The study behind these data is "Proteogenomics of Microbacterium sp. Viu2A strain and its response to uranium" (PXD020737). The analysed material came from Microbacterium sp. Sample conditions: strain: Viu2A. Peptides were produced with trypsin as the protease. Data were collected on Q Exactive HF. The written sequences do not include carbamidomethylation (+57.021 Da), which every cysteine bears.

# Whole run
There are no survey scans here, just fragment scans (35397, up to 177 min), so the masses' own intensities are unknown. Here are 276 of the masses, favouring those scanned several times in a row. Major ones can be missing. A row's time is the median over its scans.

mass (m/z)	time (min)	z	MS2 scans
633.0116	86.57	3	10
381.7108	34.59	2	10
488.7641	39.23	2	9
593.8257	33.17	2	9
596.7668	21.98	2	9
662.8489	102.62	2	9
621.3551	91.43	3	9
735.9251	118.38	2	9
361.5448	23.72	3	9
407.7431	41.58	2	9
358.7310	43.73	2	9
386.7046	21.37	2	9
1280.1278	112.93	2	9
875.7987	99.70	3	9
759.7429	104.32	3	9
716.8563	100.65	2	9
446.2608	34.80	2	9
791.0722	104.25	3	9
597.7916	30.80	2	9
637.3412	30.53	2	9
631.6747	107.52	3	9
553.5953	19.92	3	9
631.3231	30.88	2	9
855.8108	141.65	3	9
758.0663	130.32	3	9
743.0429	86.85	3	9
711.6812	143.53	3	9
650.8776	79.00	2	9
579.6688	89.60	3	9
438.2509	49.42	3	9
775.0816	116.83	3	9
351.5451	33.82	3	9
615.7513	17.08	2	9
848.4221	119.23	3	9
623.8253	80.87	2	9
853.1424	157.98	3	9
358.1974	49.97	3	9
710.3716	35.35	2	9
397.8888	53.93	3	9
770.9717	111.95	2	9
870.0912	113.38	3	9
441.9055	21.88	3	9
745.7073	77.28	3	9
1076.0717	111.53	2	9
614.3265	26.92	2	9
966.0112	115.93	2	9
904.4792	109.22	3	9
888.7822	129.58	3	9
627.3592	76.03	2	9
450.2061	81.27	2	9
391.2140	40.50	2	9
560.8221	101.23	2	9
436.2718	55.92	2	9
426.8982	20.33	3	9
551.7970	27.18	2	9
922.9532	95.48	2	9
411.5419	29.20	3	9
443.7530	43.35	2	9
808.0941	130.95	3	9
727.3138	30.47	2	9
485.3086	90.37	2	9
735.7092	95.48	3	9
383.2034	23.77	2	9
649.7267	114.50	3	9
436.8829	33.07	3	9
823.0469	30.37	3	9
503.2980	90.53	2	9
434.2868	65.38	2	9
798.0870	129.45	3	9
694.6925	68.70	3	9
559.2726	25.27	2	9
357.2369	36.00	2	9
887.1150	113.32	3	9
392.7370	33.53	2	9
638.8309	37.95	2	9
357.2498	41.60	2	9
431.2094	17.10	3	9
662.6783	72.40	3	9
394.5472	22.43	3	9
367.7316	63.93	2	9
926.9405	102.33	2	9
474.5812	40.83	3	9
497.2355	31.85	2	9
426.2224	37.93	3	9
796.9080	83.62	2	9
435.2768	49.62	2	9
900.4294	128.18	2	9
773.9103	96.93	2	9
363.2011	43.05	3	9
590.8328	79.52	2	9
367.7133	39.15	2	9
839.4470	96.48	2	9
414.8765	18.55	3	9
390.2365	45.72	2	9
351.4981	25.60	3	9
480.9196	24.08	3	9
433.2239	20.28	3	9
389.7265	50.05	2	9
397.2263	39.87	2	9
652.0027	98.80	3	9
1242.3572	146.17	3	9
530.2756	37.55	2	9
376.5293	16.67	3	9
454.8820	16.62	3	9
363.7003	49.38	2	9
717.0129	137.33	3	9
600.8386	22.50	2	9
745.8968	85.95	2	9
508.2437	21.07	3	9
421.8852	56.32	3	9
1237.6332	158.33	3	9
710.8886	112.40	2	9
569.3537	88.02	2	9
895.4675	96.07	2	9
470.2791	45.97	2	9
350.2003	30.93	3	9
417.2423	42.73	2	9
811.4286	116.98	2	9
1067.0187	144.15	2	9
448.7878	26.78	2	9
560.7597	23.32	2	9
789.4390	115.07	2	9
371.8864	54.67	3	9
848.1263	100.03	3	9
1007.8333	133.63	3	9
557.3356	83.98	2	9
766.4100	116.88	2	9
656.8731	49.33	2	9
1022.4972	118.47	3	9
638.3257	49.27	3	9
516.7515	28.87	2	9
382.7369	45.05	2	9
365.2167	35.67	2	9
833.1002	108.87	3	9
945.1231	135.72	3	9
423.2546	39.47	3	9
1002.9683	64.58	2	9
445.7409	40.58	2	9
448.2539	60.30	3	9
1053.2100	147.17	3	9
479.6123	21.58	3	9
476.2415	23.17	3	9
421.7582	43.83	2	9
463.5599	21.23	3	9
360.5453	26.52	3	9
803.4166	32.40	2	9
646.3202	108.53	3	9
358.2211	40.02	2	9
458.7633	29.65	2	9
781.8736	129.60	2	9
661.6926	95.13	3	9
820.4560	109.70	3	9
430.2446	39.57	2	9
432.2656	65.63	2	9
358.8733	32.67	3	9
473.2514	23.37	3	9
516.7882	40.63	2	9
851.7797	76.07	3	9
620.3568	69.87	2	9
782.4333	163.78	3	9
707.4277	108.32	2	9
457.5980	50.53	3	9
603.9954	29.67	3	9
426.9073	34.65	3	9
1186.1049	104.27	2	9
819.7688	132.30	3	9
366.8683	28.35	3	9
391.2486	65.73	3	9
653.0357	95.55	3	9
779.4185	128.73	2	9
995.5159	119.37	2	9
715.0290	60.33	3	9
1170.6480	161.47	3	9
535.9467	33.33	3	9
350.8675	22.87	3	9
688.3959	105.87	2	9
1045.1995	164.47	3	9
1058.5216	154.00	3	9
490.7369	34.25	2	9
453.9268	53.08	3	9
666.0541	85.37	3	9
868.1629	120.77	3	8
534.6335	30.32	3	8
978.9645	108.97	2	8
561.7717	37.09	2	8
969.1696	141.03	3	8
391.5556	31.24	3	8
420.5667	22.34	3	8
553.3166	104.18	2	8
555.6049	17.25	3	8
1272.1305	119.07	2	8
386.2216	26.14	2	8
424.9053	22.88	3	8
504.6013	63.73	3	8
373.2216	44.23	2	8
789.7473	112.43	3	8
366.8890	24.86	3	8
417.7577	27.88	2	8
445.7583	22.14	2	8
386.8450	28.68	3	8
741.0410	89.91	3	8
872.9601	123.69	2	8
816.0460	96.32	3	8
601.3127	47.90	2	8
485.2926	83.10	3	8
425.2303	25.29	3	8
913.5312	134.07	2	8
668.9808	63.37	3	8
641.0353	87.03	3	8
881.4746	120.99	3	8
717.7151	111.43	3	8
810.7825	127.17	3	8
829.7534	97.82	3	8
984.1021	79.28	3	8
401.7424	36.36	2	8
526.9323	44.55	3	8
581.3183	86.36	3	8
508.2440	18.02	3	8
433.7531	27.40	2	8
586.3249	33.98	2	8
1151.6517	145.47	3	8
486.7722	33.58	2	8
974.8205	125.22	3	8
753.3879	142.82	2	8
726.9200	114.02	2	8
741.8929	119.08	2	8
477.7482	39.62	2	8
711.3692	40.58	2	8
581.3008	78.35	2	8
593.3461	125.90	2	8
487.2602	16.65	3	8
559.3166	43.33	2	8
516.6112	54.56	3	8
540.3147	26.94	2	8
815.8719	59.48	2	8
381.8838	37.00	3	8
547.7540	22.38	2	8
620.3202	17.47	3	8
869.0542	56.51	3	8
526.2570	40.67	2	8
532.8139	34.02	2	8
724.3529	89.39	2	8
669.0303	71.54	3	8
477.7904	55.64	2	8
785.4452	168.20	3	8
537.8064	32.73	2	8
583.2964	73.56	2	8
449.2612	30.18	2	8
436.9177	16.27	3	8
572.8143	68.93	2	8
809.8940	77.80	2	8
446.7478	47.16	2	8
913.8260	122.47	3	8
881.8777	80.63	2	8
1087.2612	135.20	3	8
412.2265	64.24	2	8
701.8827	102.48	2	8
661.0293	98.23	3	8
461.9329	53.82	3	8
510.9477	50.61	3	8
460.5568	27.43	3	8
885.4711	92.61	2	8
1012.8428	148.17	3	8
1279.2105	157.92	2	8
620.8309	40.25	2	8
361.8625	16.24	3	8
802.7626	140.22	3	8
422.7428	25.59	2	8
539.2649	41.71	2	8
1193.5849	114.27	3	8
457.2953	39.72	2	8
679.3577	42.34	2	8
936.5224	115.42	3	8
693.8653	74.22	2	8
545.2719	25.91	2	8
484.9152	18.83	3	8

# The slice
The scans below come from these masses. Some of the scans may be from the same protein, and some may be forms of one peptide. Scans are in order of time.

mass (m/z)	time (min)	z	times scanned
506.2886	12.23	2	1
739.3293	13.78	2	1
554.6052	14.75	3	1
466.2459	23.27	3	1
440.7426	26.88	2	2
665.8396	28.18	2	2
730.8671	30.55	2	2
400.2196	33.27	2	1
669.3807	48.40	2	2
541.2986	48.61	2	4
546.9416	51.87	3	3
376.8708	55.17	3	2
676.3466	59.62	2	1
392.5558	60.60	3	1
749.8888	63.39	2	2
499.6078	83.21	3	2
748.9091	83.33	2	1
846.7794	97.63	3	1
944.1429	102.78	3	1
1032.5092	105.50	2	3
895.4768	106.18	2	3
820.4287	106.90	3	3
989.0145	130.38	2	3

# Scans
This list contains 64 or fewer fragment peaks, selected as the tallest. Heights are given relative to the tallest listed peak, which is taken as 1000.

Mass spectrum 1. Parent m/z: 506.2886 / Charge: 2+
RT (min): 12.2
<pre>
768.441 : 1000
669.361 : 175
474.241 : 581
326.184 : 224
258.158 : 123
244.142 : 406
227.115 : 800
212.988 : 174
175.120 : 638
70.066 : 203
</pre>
Leading candidate: SRPNTLPAR
How sure: 90%
From: Cytochrome c oxidase subunit 1 (ctaD1, A0A4Y4B317, Microbacterium maritypicum)
Ions assigned: [(70.066, "Imm-P"), (175.120, "y1"), (227.115, "b2-NH3"), (244.142, "b2"), (326.184, "y3-NH3"), (669.361, "b6"), (768.441, "y7")]

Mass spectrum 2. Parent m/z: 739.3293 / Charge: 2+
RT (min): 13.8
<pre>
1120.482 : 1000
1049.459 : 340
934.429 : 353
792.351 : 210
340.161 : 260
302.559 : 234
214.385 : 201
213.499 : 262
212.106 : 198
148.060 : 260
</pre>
Leading candidate: AGTGAADAASRENSAE
How sure: 90%
From: Bifunctional protein GlmU (glmU, A0AAD3ZY69, Microbacterium maritypicum)
Ions assigned: [(148.060, "y1"), (212.106, "b3-H2O"), (340.161, "b5-H2O"), (792.351, "y7"), (934.429, "y9"), (1049.459, "y10"), (1120.482, "y11")]

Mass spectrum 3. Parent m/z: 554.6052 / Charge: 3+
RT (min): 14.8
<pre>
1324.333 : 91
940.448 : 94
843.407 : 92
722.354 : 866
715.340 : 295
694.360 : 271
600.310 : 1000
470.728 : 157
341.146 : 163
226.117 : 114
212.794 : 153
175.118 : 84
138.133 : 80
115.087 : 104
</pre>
Leading candidate: TERTPHPQDPAEGAR
How sure: 90%
From: Uncharacterized protein (F6W70_01750, A0A4Y4B9H1, Microbacterium maritypicum)
Ions assigned: [(175.118, "y1"), (226.117, "int(PQ)"), (341.146, "int(PQD)"), (470.728, "y9++"), (600.310, "y6"), (694.360, "a6"), (715.340, "y7"), (722.354, "b6"), (843.407, "y8"), (940.448, "y9")]

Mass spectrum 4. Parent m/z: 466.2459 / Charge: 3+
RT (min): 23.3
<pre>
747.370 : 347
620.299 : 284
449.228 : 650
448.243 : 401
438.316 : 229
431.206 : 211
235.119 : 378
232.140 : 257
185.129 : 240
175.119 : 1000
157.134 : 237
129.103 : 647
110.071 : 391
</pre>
Leading candidate: DGFLAVGSIAYAGR
How sure: 50%
From: Acyclic terpene utilisation N-terminal domain-containing protein (RSA3_05470, A0A147F9K4, Microbacterium testaceum), if the peptide is right
Ions assigned: [(175.119, "y1"), (232.140, "y2"), (747.370, "b8")]

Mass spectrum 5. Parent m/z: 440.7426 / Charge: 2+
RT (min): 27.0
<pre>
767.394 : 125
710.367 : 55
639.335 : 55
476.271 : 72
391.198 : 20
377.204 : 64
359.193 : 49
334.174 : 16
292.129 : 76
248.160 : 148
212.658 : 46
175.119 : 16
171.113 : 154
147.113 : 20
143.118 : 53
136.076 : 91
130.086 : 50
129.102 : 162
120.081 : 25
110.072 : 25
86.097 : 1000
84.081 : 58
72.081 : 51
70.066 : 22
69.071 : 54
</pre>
Leading candidate: IGAYVETK
How sure: 99%
From: Bifunctional protein GlmU (glmU, A0AAD3ZY69, Microbacterium maritypicum)
Ions assigned: [(72.081, "Imm-V"), (84.081, "Imm-K-NH3"), (86.097, "Imm-L/I"), (129.102, "y1-H2O"), (130.086, "y1-NH3"), (136.076, "Imm-Y"), (143.118, "a2"), (147.113, "y1"), (171.113, "b2"), (248.160, "y2"), (292.129, "int(GAY)"), (334.174, "int(AYV)"), (359.193, "y3-H2O"), (377.204, "y3"), (391.198, "int(GAYV)"), (476.271, "y4"), (639.335, "y5"), (710.367, "y6"), (767.394, "y7")]

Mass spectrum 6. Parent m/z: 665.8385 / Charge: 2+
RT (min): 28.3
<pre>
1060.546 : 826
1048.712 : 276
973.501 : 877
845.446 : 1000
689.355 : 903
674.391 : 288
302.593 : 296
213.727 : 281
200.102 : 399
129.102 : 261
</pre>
Leading candidate: AGAASGAGVAEATAAR
How sure: 90%
From: LacI family transcriptional regulator (F6W70_11900, A0AAD3X0Q8, Microbacterium maritypicum)
Ions assigned: [(200.102, "b3"), (689.355, "y7"), (845.446, "y9"), (973.501, "y11")]

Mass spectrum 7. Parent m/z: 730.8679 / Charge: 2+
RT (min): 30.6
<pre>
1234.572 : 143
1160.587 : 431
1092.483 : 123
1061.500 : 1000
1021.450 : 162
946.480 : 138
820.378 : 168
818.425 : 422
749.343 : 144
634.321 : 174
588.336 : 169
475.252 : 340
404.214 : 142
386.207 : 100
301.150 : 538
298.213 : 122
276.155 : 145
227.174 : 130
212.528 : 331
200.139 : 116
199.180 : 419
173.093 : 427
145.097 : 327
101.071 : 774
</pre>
Leading candidate: LIAAASNADGTETAR
How sure: 99%
From: Flavin-dependent oxidoreductase (F6W70_01815, A0AAD3ZZ59, Microbacterium maritypicum)
Ions assigned: [(199.180, "a2"), (227.174, "b2"), (298.213, "b3"), (301.150, "int(AAAS)"), (634.321, "y6"), (749.343, "y7"), (820.378, "y8"), (1021.450, "y10"), (1092.483, "y11"), (1234.572, "y13")]

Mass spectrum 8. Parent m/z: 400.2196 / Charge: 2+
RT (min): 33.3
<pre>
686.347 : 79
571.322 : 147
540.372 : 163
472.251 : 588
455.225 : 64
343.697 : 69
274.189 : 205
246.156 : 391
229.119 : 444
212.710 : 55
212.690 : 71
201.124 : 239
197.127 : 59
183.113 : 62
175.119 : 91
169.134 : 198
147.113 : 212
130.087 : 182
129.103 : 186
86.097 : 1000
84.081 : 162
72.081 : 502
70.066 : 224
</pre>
Leading candidate: IDVPEAR
How sure: 99%
From: GTPase Obg (obgE, A0AAJ5VDY9, Microbacterium maritypicum)
Ions assigned: [(70.066, "Imm-P"), (72.081, "Imm-V"), (86.097, "Imm-L/I"), (169.134, "int(VP-CO)"), (175.119, "y1"), (197.127, "int(VP)"), (201.124, "a2"), (229.119, "b2"), (246.156, "y2"), (455.225, "y4-NH3"), (472.251, "y4"), (571.322, "y5"), (686.347, "y6")]

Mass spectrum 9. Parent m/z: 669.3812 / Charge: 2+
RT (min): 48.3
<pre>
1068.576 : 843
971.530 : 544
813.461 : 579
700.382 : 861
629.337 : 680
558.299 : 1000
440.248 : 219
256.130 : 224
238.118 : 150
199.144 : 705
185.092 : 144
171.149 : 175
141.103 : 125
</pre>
Leading candidate: VVAPSALAAPGQTR
How sure: 99%
From: Alkene reductase (F6W70_02250, A0AAD3X2U5, Microbacterium maritypicum)
Ions assigned: [(171.149, "a2"), (185.092, "int(PS)"), (199.144, "b2"), (238.118, "int(APS-H2O)"), (256.130, "int(APS)"), (440.248, "int(PSALA)"), (558.299, "y5"), (629.337, "y6"), (700.382, "y7"), (813.461, "y8"), (971.530, "y10"), (1068.576, "y11")]

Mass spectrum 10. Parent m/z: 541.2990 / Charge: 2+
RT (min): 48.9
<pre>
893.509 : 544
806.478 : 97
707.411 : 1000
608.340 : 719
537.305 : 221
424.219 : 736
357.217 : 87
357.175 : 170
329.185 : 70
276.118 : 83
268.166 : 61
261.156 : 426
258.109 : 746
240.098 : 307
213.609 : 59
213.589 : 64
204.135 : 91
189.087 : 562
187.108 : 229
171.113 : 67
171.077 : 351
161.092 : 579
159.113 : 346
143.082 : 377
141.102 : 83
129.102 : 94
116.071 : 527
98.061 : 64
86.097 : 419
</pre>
Leading candidate: STSVVAIYGGK
How sure: 99%
From: RNA helicase (F6W70_05590, A0AAD3X5I7, Microbacterium maritypicum)
Ions assigned: [(86.097, "Imm-L/I"), (129.102, "y1-H2O"), (161.092, "a2"), (171.077, "b2-H2O"), (171.113, "int(VA)"), (187.108, "y2-NH3"), (189.087, "b2"), (204.135, "y2"), (258.109, "b3-H2O"), (261.156, "y3"), (276.118, "b3"), (357.175, "b4-H2O"), (424.219, "y4"), (537.305, "y5"), (608.340, "y6"), (707.411, "y7"), (806.478, "y8"), (893.509, "y9")]

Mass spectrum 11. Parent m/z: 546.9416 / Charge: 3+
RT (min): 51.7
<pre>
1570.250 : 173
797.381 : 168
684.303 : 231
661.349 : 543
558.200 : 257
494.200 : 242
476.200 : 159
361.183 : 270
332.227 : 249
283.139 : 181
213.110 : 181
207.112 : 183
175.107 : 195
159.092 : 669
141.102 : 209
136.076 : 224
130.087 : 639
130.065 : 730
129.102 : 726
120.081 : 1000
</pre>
Leading candidate: unassigned

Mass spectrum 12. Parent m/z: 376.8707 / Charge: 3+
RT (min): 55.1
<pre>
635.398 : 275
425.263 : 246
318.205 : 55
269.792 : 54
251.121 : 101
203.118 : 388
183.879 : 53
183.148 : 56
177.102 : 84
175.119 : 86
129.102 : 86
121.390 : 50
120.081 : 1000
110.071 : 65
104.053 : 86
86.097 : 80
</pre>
Leading candidate: FMTNPIHIR
How sure: 90%
From: RNA helicase (F6W70_05590, A0AAD3X5I7, Microbacterium maritypicum)
Ions assigned: [(86.097, "Imm-L/I"), (104.053, "Imm-M"), (110.071, "Imm-H"), (120.081, "Imm-F"), (175.119, "y1"), (251.121, "a2"), (318.205, "y5++"), (425.263, "y3"), (635.398, "y5")]

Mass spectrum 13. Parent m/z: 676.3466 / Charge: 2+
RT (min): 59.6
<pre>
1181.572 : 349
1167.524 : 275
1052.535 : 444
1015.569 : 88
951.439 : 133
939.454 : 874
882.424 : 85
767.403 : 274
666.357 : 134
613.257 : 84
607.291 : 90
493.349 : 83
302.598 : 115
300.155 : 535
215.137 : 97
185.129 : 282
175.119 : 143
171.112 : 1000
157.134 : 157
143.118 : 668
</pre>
Leading candidate: AVEIGDTGYIASR
How sure: 99%
From: Aminotransferase class I/II-fold pyridoxal phosphate-dependent enzyme (NMQ05_08085, A0ACD4BAS5, Microbacterium maritypicum)
Ions assigned: [(143.118, "a2"), (157.134, "int(IA-CO)"), (171.112, "b2"), (175.119, "y1"), (185.129, "int(IA)"), (300.155, "b3"), (666.357, "y6"), (767.403, "y7"), (882.424, "y8"), (939.454, "y9"), (1052.535, "y10"), (1181.572, "y11")]

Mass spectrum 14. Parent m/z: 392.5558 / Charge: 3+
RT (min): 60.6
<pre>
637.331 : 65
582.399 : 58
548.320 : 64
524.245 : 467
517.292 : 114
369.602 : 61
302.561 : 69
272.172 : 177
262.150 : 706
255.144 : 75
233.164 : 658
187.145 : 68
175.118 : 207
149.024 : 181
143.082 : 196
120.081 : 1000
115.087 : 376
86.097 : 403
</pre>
Leading candidate: AATLRDYLPR
How sure: 90%
From: Bifunctional protein GlmU (glmU, A0AAD3ZY69, Microbacterium maritypicum)
Ions assigned: [(86.097, "Imm-L/I"), (115.087, "a2"), (143.082, "b2"), (175.118, "y1"), (255.144, "y2-NH3"), (272.172, "y2"), (517.292, "y8++"), (548.320, "y4")]

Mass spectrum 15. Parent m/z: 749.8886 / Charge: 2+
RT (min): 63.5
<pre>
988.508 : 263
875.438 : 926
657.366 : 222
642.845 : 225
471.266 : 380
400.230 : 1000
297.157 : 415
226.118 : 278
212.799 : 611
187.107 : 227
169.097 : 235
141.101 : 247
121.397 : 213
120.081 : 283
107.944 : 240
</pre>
Leading candidate: DVPAGALAM[Oxidation]SVAPQR
How sure: 90%
From: Bifunctional protein GlmU (glmU, A0AAD3ZY69, Microbacterium maritypicum)
Ions assigned: [(141.101, "int(PA-CO)"), (169.097, "int(PA)"), (187.107, "a2"), (226.118, "int(PQ)"), (297.157, "int(APQ)"), (400.230, "y3"), (471.266, "y4"), (642.845, "y13++"), (657.366, "y6"), (875.438, "y8")]

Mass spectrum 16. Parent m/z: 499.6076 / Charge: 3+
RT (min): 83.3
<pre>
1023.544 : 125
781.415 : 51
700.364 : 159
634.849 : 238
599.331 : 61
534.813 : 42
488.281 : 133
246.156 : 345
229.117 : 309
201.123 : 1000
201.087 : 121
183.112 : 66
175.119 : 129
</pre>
Leading candidate: DLAELVRPDLEAR
How sure: 99%
From: GTPase Obg (obgE, A0AAJ5VDY9, Microbacterium maritypicum)
Ions assigned: [(175.119, "y1"), (201.087, "int(AE)"), (201.123, "a2"), (229.117, "b2"), (246.156, "y2"), (488.281, "y4"), (534.813, "y9++"), (599.331, "y10++"), (634.849, "y11++"), (700.364, "y6")]

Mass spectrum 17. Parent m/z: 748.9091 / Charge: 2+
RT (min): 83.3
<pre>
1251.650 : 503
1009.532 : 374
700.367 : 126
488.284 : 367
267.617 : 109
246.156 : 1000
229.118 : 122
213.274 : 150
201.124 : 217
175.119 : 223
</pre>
The same neutral mass as scan 16, in a different charge state and at about the same time. The peaks in common include that scan's b2, y1, y2, y4 and y6.
Leading candidate: DLAELVRPDLEAR
How sure: 90%
From: GTPase Obg (obgE, A0AAJ5VDY9, Microbacterium maritypicum)
Ions assigned: [(175.119, "y1"), (201.124, "a2"), (229.118, "b2"), (246.156, "y2"), (488.284, "y4"), (700.367, "y6"), (1009.532, "b9"), (1251.650, "b11")]

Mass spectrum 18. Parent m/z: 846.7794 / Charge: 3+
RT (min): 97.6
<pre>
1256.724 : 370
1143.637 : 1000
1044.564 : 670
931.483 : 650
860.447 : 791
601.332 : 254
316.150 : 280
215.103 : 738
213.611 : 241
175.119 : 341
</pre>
Leading candidate: VDTTQGPLFADHIVLATGTPITDR
How sure: 90%
From: FAD-dependent oxidoreductase (MLI01_15730, A0A4Y4B4L3, Microbacterium maritypicum)
Ions assigned: [(175.119, "y1"), (215.103, "b2"), (316.150, "b3"), (601.332, "y5"), (860.447, "y8"), (931.483, "y9"), (1044.564, "y10"), (1143.637, "y11"), (1256.724, "y12")]

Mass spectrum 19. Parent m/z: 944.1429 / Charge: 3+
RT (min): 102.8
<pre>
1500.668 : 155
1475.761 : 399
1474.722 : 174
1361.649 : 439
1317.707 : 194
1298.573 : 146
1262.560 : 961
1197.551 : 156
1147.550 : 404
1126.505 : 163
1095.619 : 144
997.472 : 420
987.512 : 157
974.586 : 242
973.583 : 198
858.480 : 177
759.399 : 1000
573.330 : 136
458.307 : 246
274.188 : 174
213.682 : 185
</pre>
Leading candidate: ATTIASGAVIGPDTTLVDCEVGEDAIVR
How sure: 90%
From: Bifunctional protein GlmU (glmU, A0AAD3ZY69, Microbacterium maritypicum)
Ions assigned: [(274.188, "y2"), (458.307, "y4"), (573.330, "y5"), (759.399, "y7"), (858.480, "y8"), (987.512, "y9"), (1147.550, "y10"), (1262.560, "y11"), (1361.649, "y12"), (1474.722, "y13")]

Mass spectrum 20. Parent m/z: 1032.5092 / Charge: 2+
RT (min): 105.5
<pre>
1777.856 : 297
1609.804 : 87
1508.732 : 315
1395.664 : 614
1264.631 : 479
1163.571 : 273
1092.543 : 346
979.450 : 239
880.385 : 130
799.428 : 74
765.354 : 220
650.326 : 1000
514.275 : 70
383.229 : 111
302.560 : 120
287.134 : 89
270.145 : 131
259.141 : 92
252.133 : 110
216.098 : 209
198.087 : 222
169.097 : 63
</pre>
Leading candidate: ASGAPATLMTALVDDPTGYGR
How sure: 99%
From: Bifunctional protein GlmU (glmU, A0AAD3ZY69, Microbacterium maritypicum)
Ions assigned: [(169.097, "int(AP)"), (198.087, "b3-H2O"), (216.098, "b3"), (252.133, "int(PAT-H2O)"), (259.141, "a4"), (270.145, "int(PAT)"), (287.134, "b4"), (383.229, "int(PATL)"), (650.326, "y6"), (765.354, "y7"), (880.385, "y8"), (979.450, "y9"), (1092.543, "y10"), (1163.571, "y11"), (1264.631, "y12"), (1395.664, "y13"), (1508.732, "y14"), (1609.804, "y15"), (1777.856, "y17")]

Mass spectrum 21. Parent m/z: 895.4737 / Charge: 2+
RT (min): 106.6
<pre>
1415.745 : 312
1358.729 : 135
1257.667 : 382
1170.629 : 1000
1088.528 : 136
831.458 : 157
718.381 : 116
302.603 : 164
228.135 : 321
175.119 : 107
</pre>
Leading candidate: LNFGTSPEILTEAIER
How sure: 99%
From: Aminotransferase class I/II-fold pyridoxal phosphate-dependent enzyme (NMQ05_08085, A0ACD4BAS5, Microbacterium maritypicum)
Ions assigned: [(175.119, "y1"), (228.135, "b2"), (718.381, "y6"), (831.458, "y7"), (1170.629, "y10"), (1257.667, "y11"), (1358.729, "y12"), (1415.745, "y13")]

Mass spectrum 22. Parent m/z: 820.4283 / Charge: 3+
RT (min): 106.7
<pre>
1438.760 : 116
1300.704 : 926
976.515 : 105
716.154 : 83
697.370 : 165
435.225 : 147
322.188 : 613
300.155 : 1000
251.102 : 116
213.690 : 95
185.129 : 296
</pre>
Leading candidate: IADYPFTTLHPNLGVVQVGDFR
How sure: 60%
From: GTPase Obg (obgE, A0AAJ5VDY9, Microbacterium maritypicum), if the peptide is right
Ions assigned: [(185.129, "b2"), (300.155, "b3"), (322.188, "y2"), (697.370, "int(PFTTLH)"), (976.515, "y9"), (1300.704, "y12")]

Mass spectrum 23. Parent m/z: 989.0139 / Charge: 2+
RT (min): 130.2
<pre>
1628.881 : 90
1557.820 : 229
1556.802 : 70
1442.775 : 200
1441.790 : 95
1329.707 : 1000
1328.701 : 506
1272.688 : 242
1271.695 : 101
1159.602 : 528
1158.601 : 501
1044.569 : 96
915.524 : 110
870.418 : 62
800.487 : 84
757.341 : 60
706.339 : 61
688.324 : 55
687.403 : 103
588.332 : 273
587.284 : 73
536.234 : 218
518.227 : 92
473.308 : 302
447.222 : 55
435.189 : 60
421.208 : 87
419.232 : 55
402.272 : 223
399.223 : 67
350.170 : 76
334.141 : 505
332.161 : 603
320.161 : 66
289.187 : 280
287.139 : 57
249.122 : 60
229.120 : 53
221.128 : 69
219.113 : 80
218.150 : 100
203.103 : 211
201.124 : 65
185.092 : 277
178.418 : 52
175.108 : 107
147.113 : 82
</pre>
Leading candidate: TTFADLGIDQDIVDALAAK
How sure: 99%
From: RNA helicase (F6W70_05590, A0AAD3X5I7, Microbacterium maritypicum)
Ions assigned: [(147.113, "y1"), (175.108, "a2"), (185.092, "b2-H2O"), (201.124, "y2-NH3"), (203.103, "b2"), (218.150, "y2"), (219.113, "int(FA)"), (221.128, "int(TF-CO)"), (229.120, "int(DL)"), (249.122, "int(TF)"), (289.187, "y3"), (320.161, "int(TFA)"), (332.161, "b3-H2O"), (334.141, "int(FAD)"), (350.170, "b3"), (399.223, "int(DLGI)"), (402.272, "y4"), (421.208, "b4"), (435.189, "int(TFAD)"), (447.222, "int(FADL)"), (473.308, "y5"), (518.227, "b5-H2O"), (536.234, "b5"), (588.332, "y6"), (687.403, "y7"), (688.324, "b7-H2O"), (706.339, "b7"), (800.487, "y8"), (1158.601, "y11"), (1159.602, "y11 isotope"), (1271.695, "y12"), (1328.701, "y13"), (1441.790, "y14"), (1556.802, "y15")]

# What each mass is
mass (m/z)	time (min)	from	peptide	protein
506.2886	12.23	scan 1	SRPNTLPAR	ctaD1
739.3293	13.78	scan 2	AGTGAADAASRENSAE	glmU
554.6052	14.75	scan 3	TERTPHPQDPAEGAR	Uncharacterized protein (A0A4Y4B9H1)
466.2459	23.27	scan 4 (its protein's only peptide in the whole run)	DGFLAVGSIAYAGR (uncertain)	Acyclic terpene utilisation N-terminal domain-containing protein (A0A147F9K4), if the peptide is right (rests on one peptide)
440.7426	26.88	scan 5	IGAYVETK	glmU
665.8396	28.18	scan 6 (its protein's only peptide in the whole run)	AGAASGAGVAEATAAR	LacI family transcriptional regulator (A0AAD3X0Q8) (rests on one peptide)
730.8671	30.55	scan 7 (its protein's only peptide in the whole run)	LIAAASNADGTETAR	Flavin-dependent oxidoreductase (A0AAD3ZZ59) (rests on one peptide)
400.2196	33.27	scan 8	IDVPEAR	obgE
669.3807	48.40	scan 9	VVAPSALAAPGQTR	Alkene reductase (A0AAD3X2U5)
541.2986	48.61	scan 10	STSVVAIYGGK	RNA helicase (A0AAD3X5I7)
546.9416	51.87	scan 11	unknown	-
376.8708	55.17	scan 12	FMTNPIHIR	RNA helicase (A0AAD3X5I7)
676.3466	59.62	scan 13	AVEIGDTGYIASR	Aminotransferase class I/II-fold pyridoxal phosphate-dependent enzyme (A0ACD4BAS5)
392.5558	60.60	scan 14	AATLRDYLPR	glmU
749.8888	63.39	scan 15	DVPAGALAM[Oxidation]SVAPQR	glmU
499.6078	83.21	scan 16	DLAELVRPDLEAR	obgE
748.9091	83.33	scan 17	DLAELVRPDLEAR	obgE
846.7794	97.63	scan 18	VDTTQGPLFADHIVLATGTPITDR	FAD-dependent oxidoreductase (A0A4Y4B4L3)
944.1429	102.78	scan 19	ATTIASGAVIGPDTTLVDCEVGEDAIVR	glmU
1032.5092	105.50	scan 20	ASGAPATLMTALVDDPTGYGR	glmU
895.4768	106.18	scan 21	LNFGTSPEILTEAIER	Aminotransferase class I/II-fold pyridoxal phosphate-dependent enzyme (A0ACD4BAS5)
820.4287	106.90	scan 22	IADYPFTTLHPNLGVVQVGDFR (uncertain)	obgE, if the peptide is right
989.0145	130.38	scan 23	TTFADLGIDQDIVDALAAK	RNA helicase (A0AAD3X5I7)

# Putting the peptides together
- Scans 2, 5, 14, 15, 19 and 20: 6 peptides of Bifunctional protein GlmU (glmU, A0AAD3ZY69, Microbacterium maritypicum). These scans cover residues 127-147, 184-193, 290-317, 350-357, 436-450 and 461-476 of its 476 residues.
- Scans 8, 16 and 17: 2 peptides of GTPase Obg (obgE, A0AAJ5VDY9, Microbacterium maritypicum). These scans cover residues 290-309 of its 499 residues. Scan 22 may belong here too.
- Scans 10, 12 and 23: 3 peptides of RNA helicase (F6W70_05590, A0AAD3X5I7, Microbacterium maritypicum). These scans cover residues 2-20, 99-109 and 197-205 of its 506 residues.
- Scans 13 and 21: 2 peptides of Aminotransferase class I/II-fold pyridoxal phosphate-dependent enzyme (NMQ05_08085, A0ACD4BAS5, Microbacterium maritypicum). These scans cover residues 50-62 and 362-377 of its 384 residues.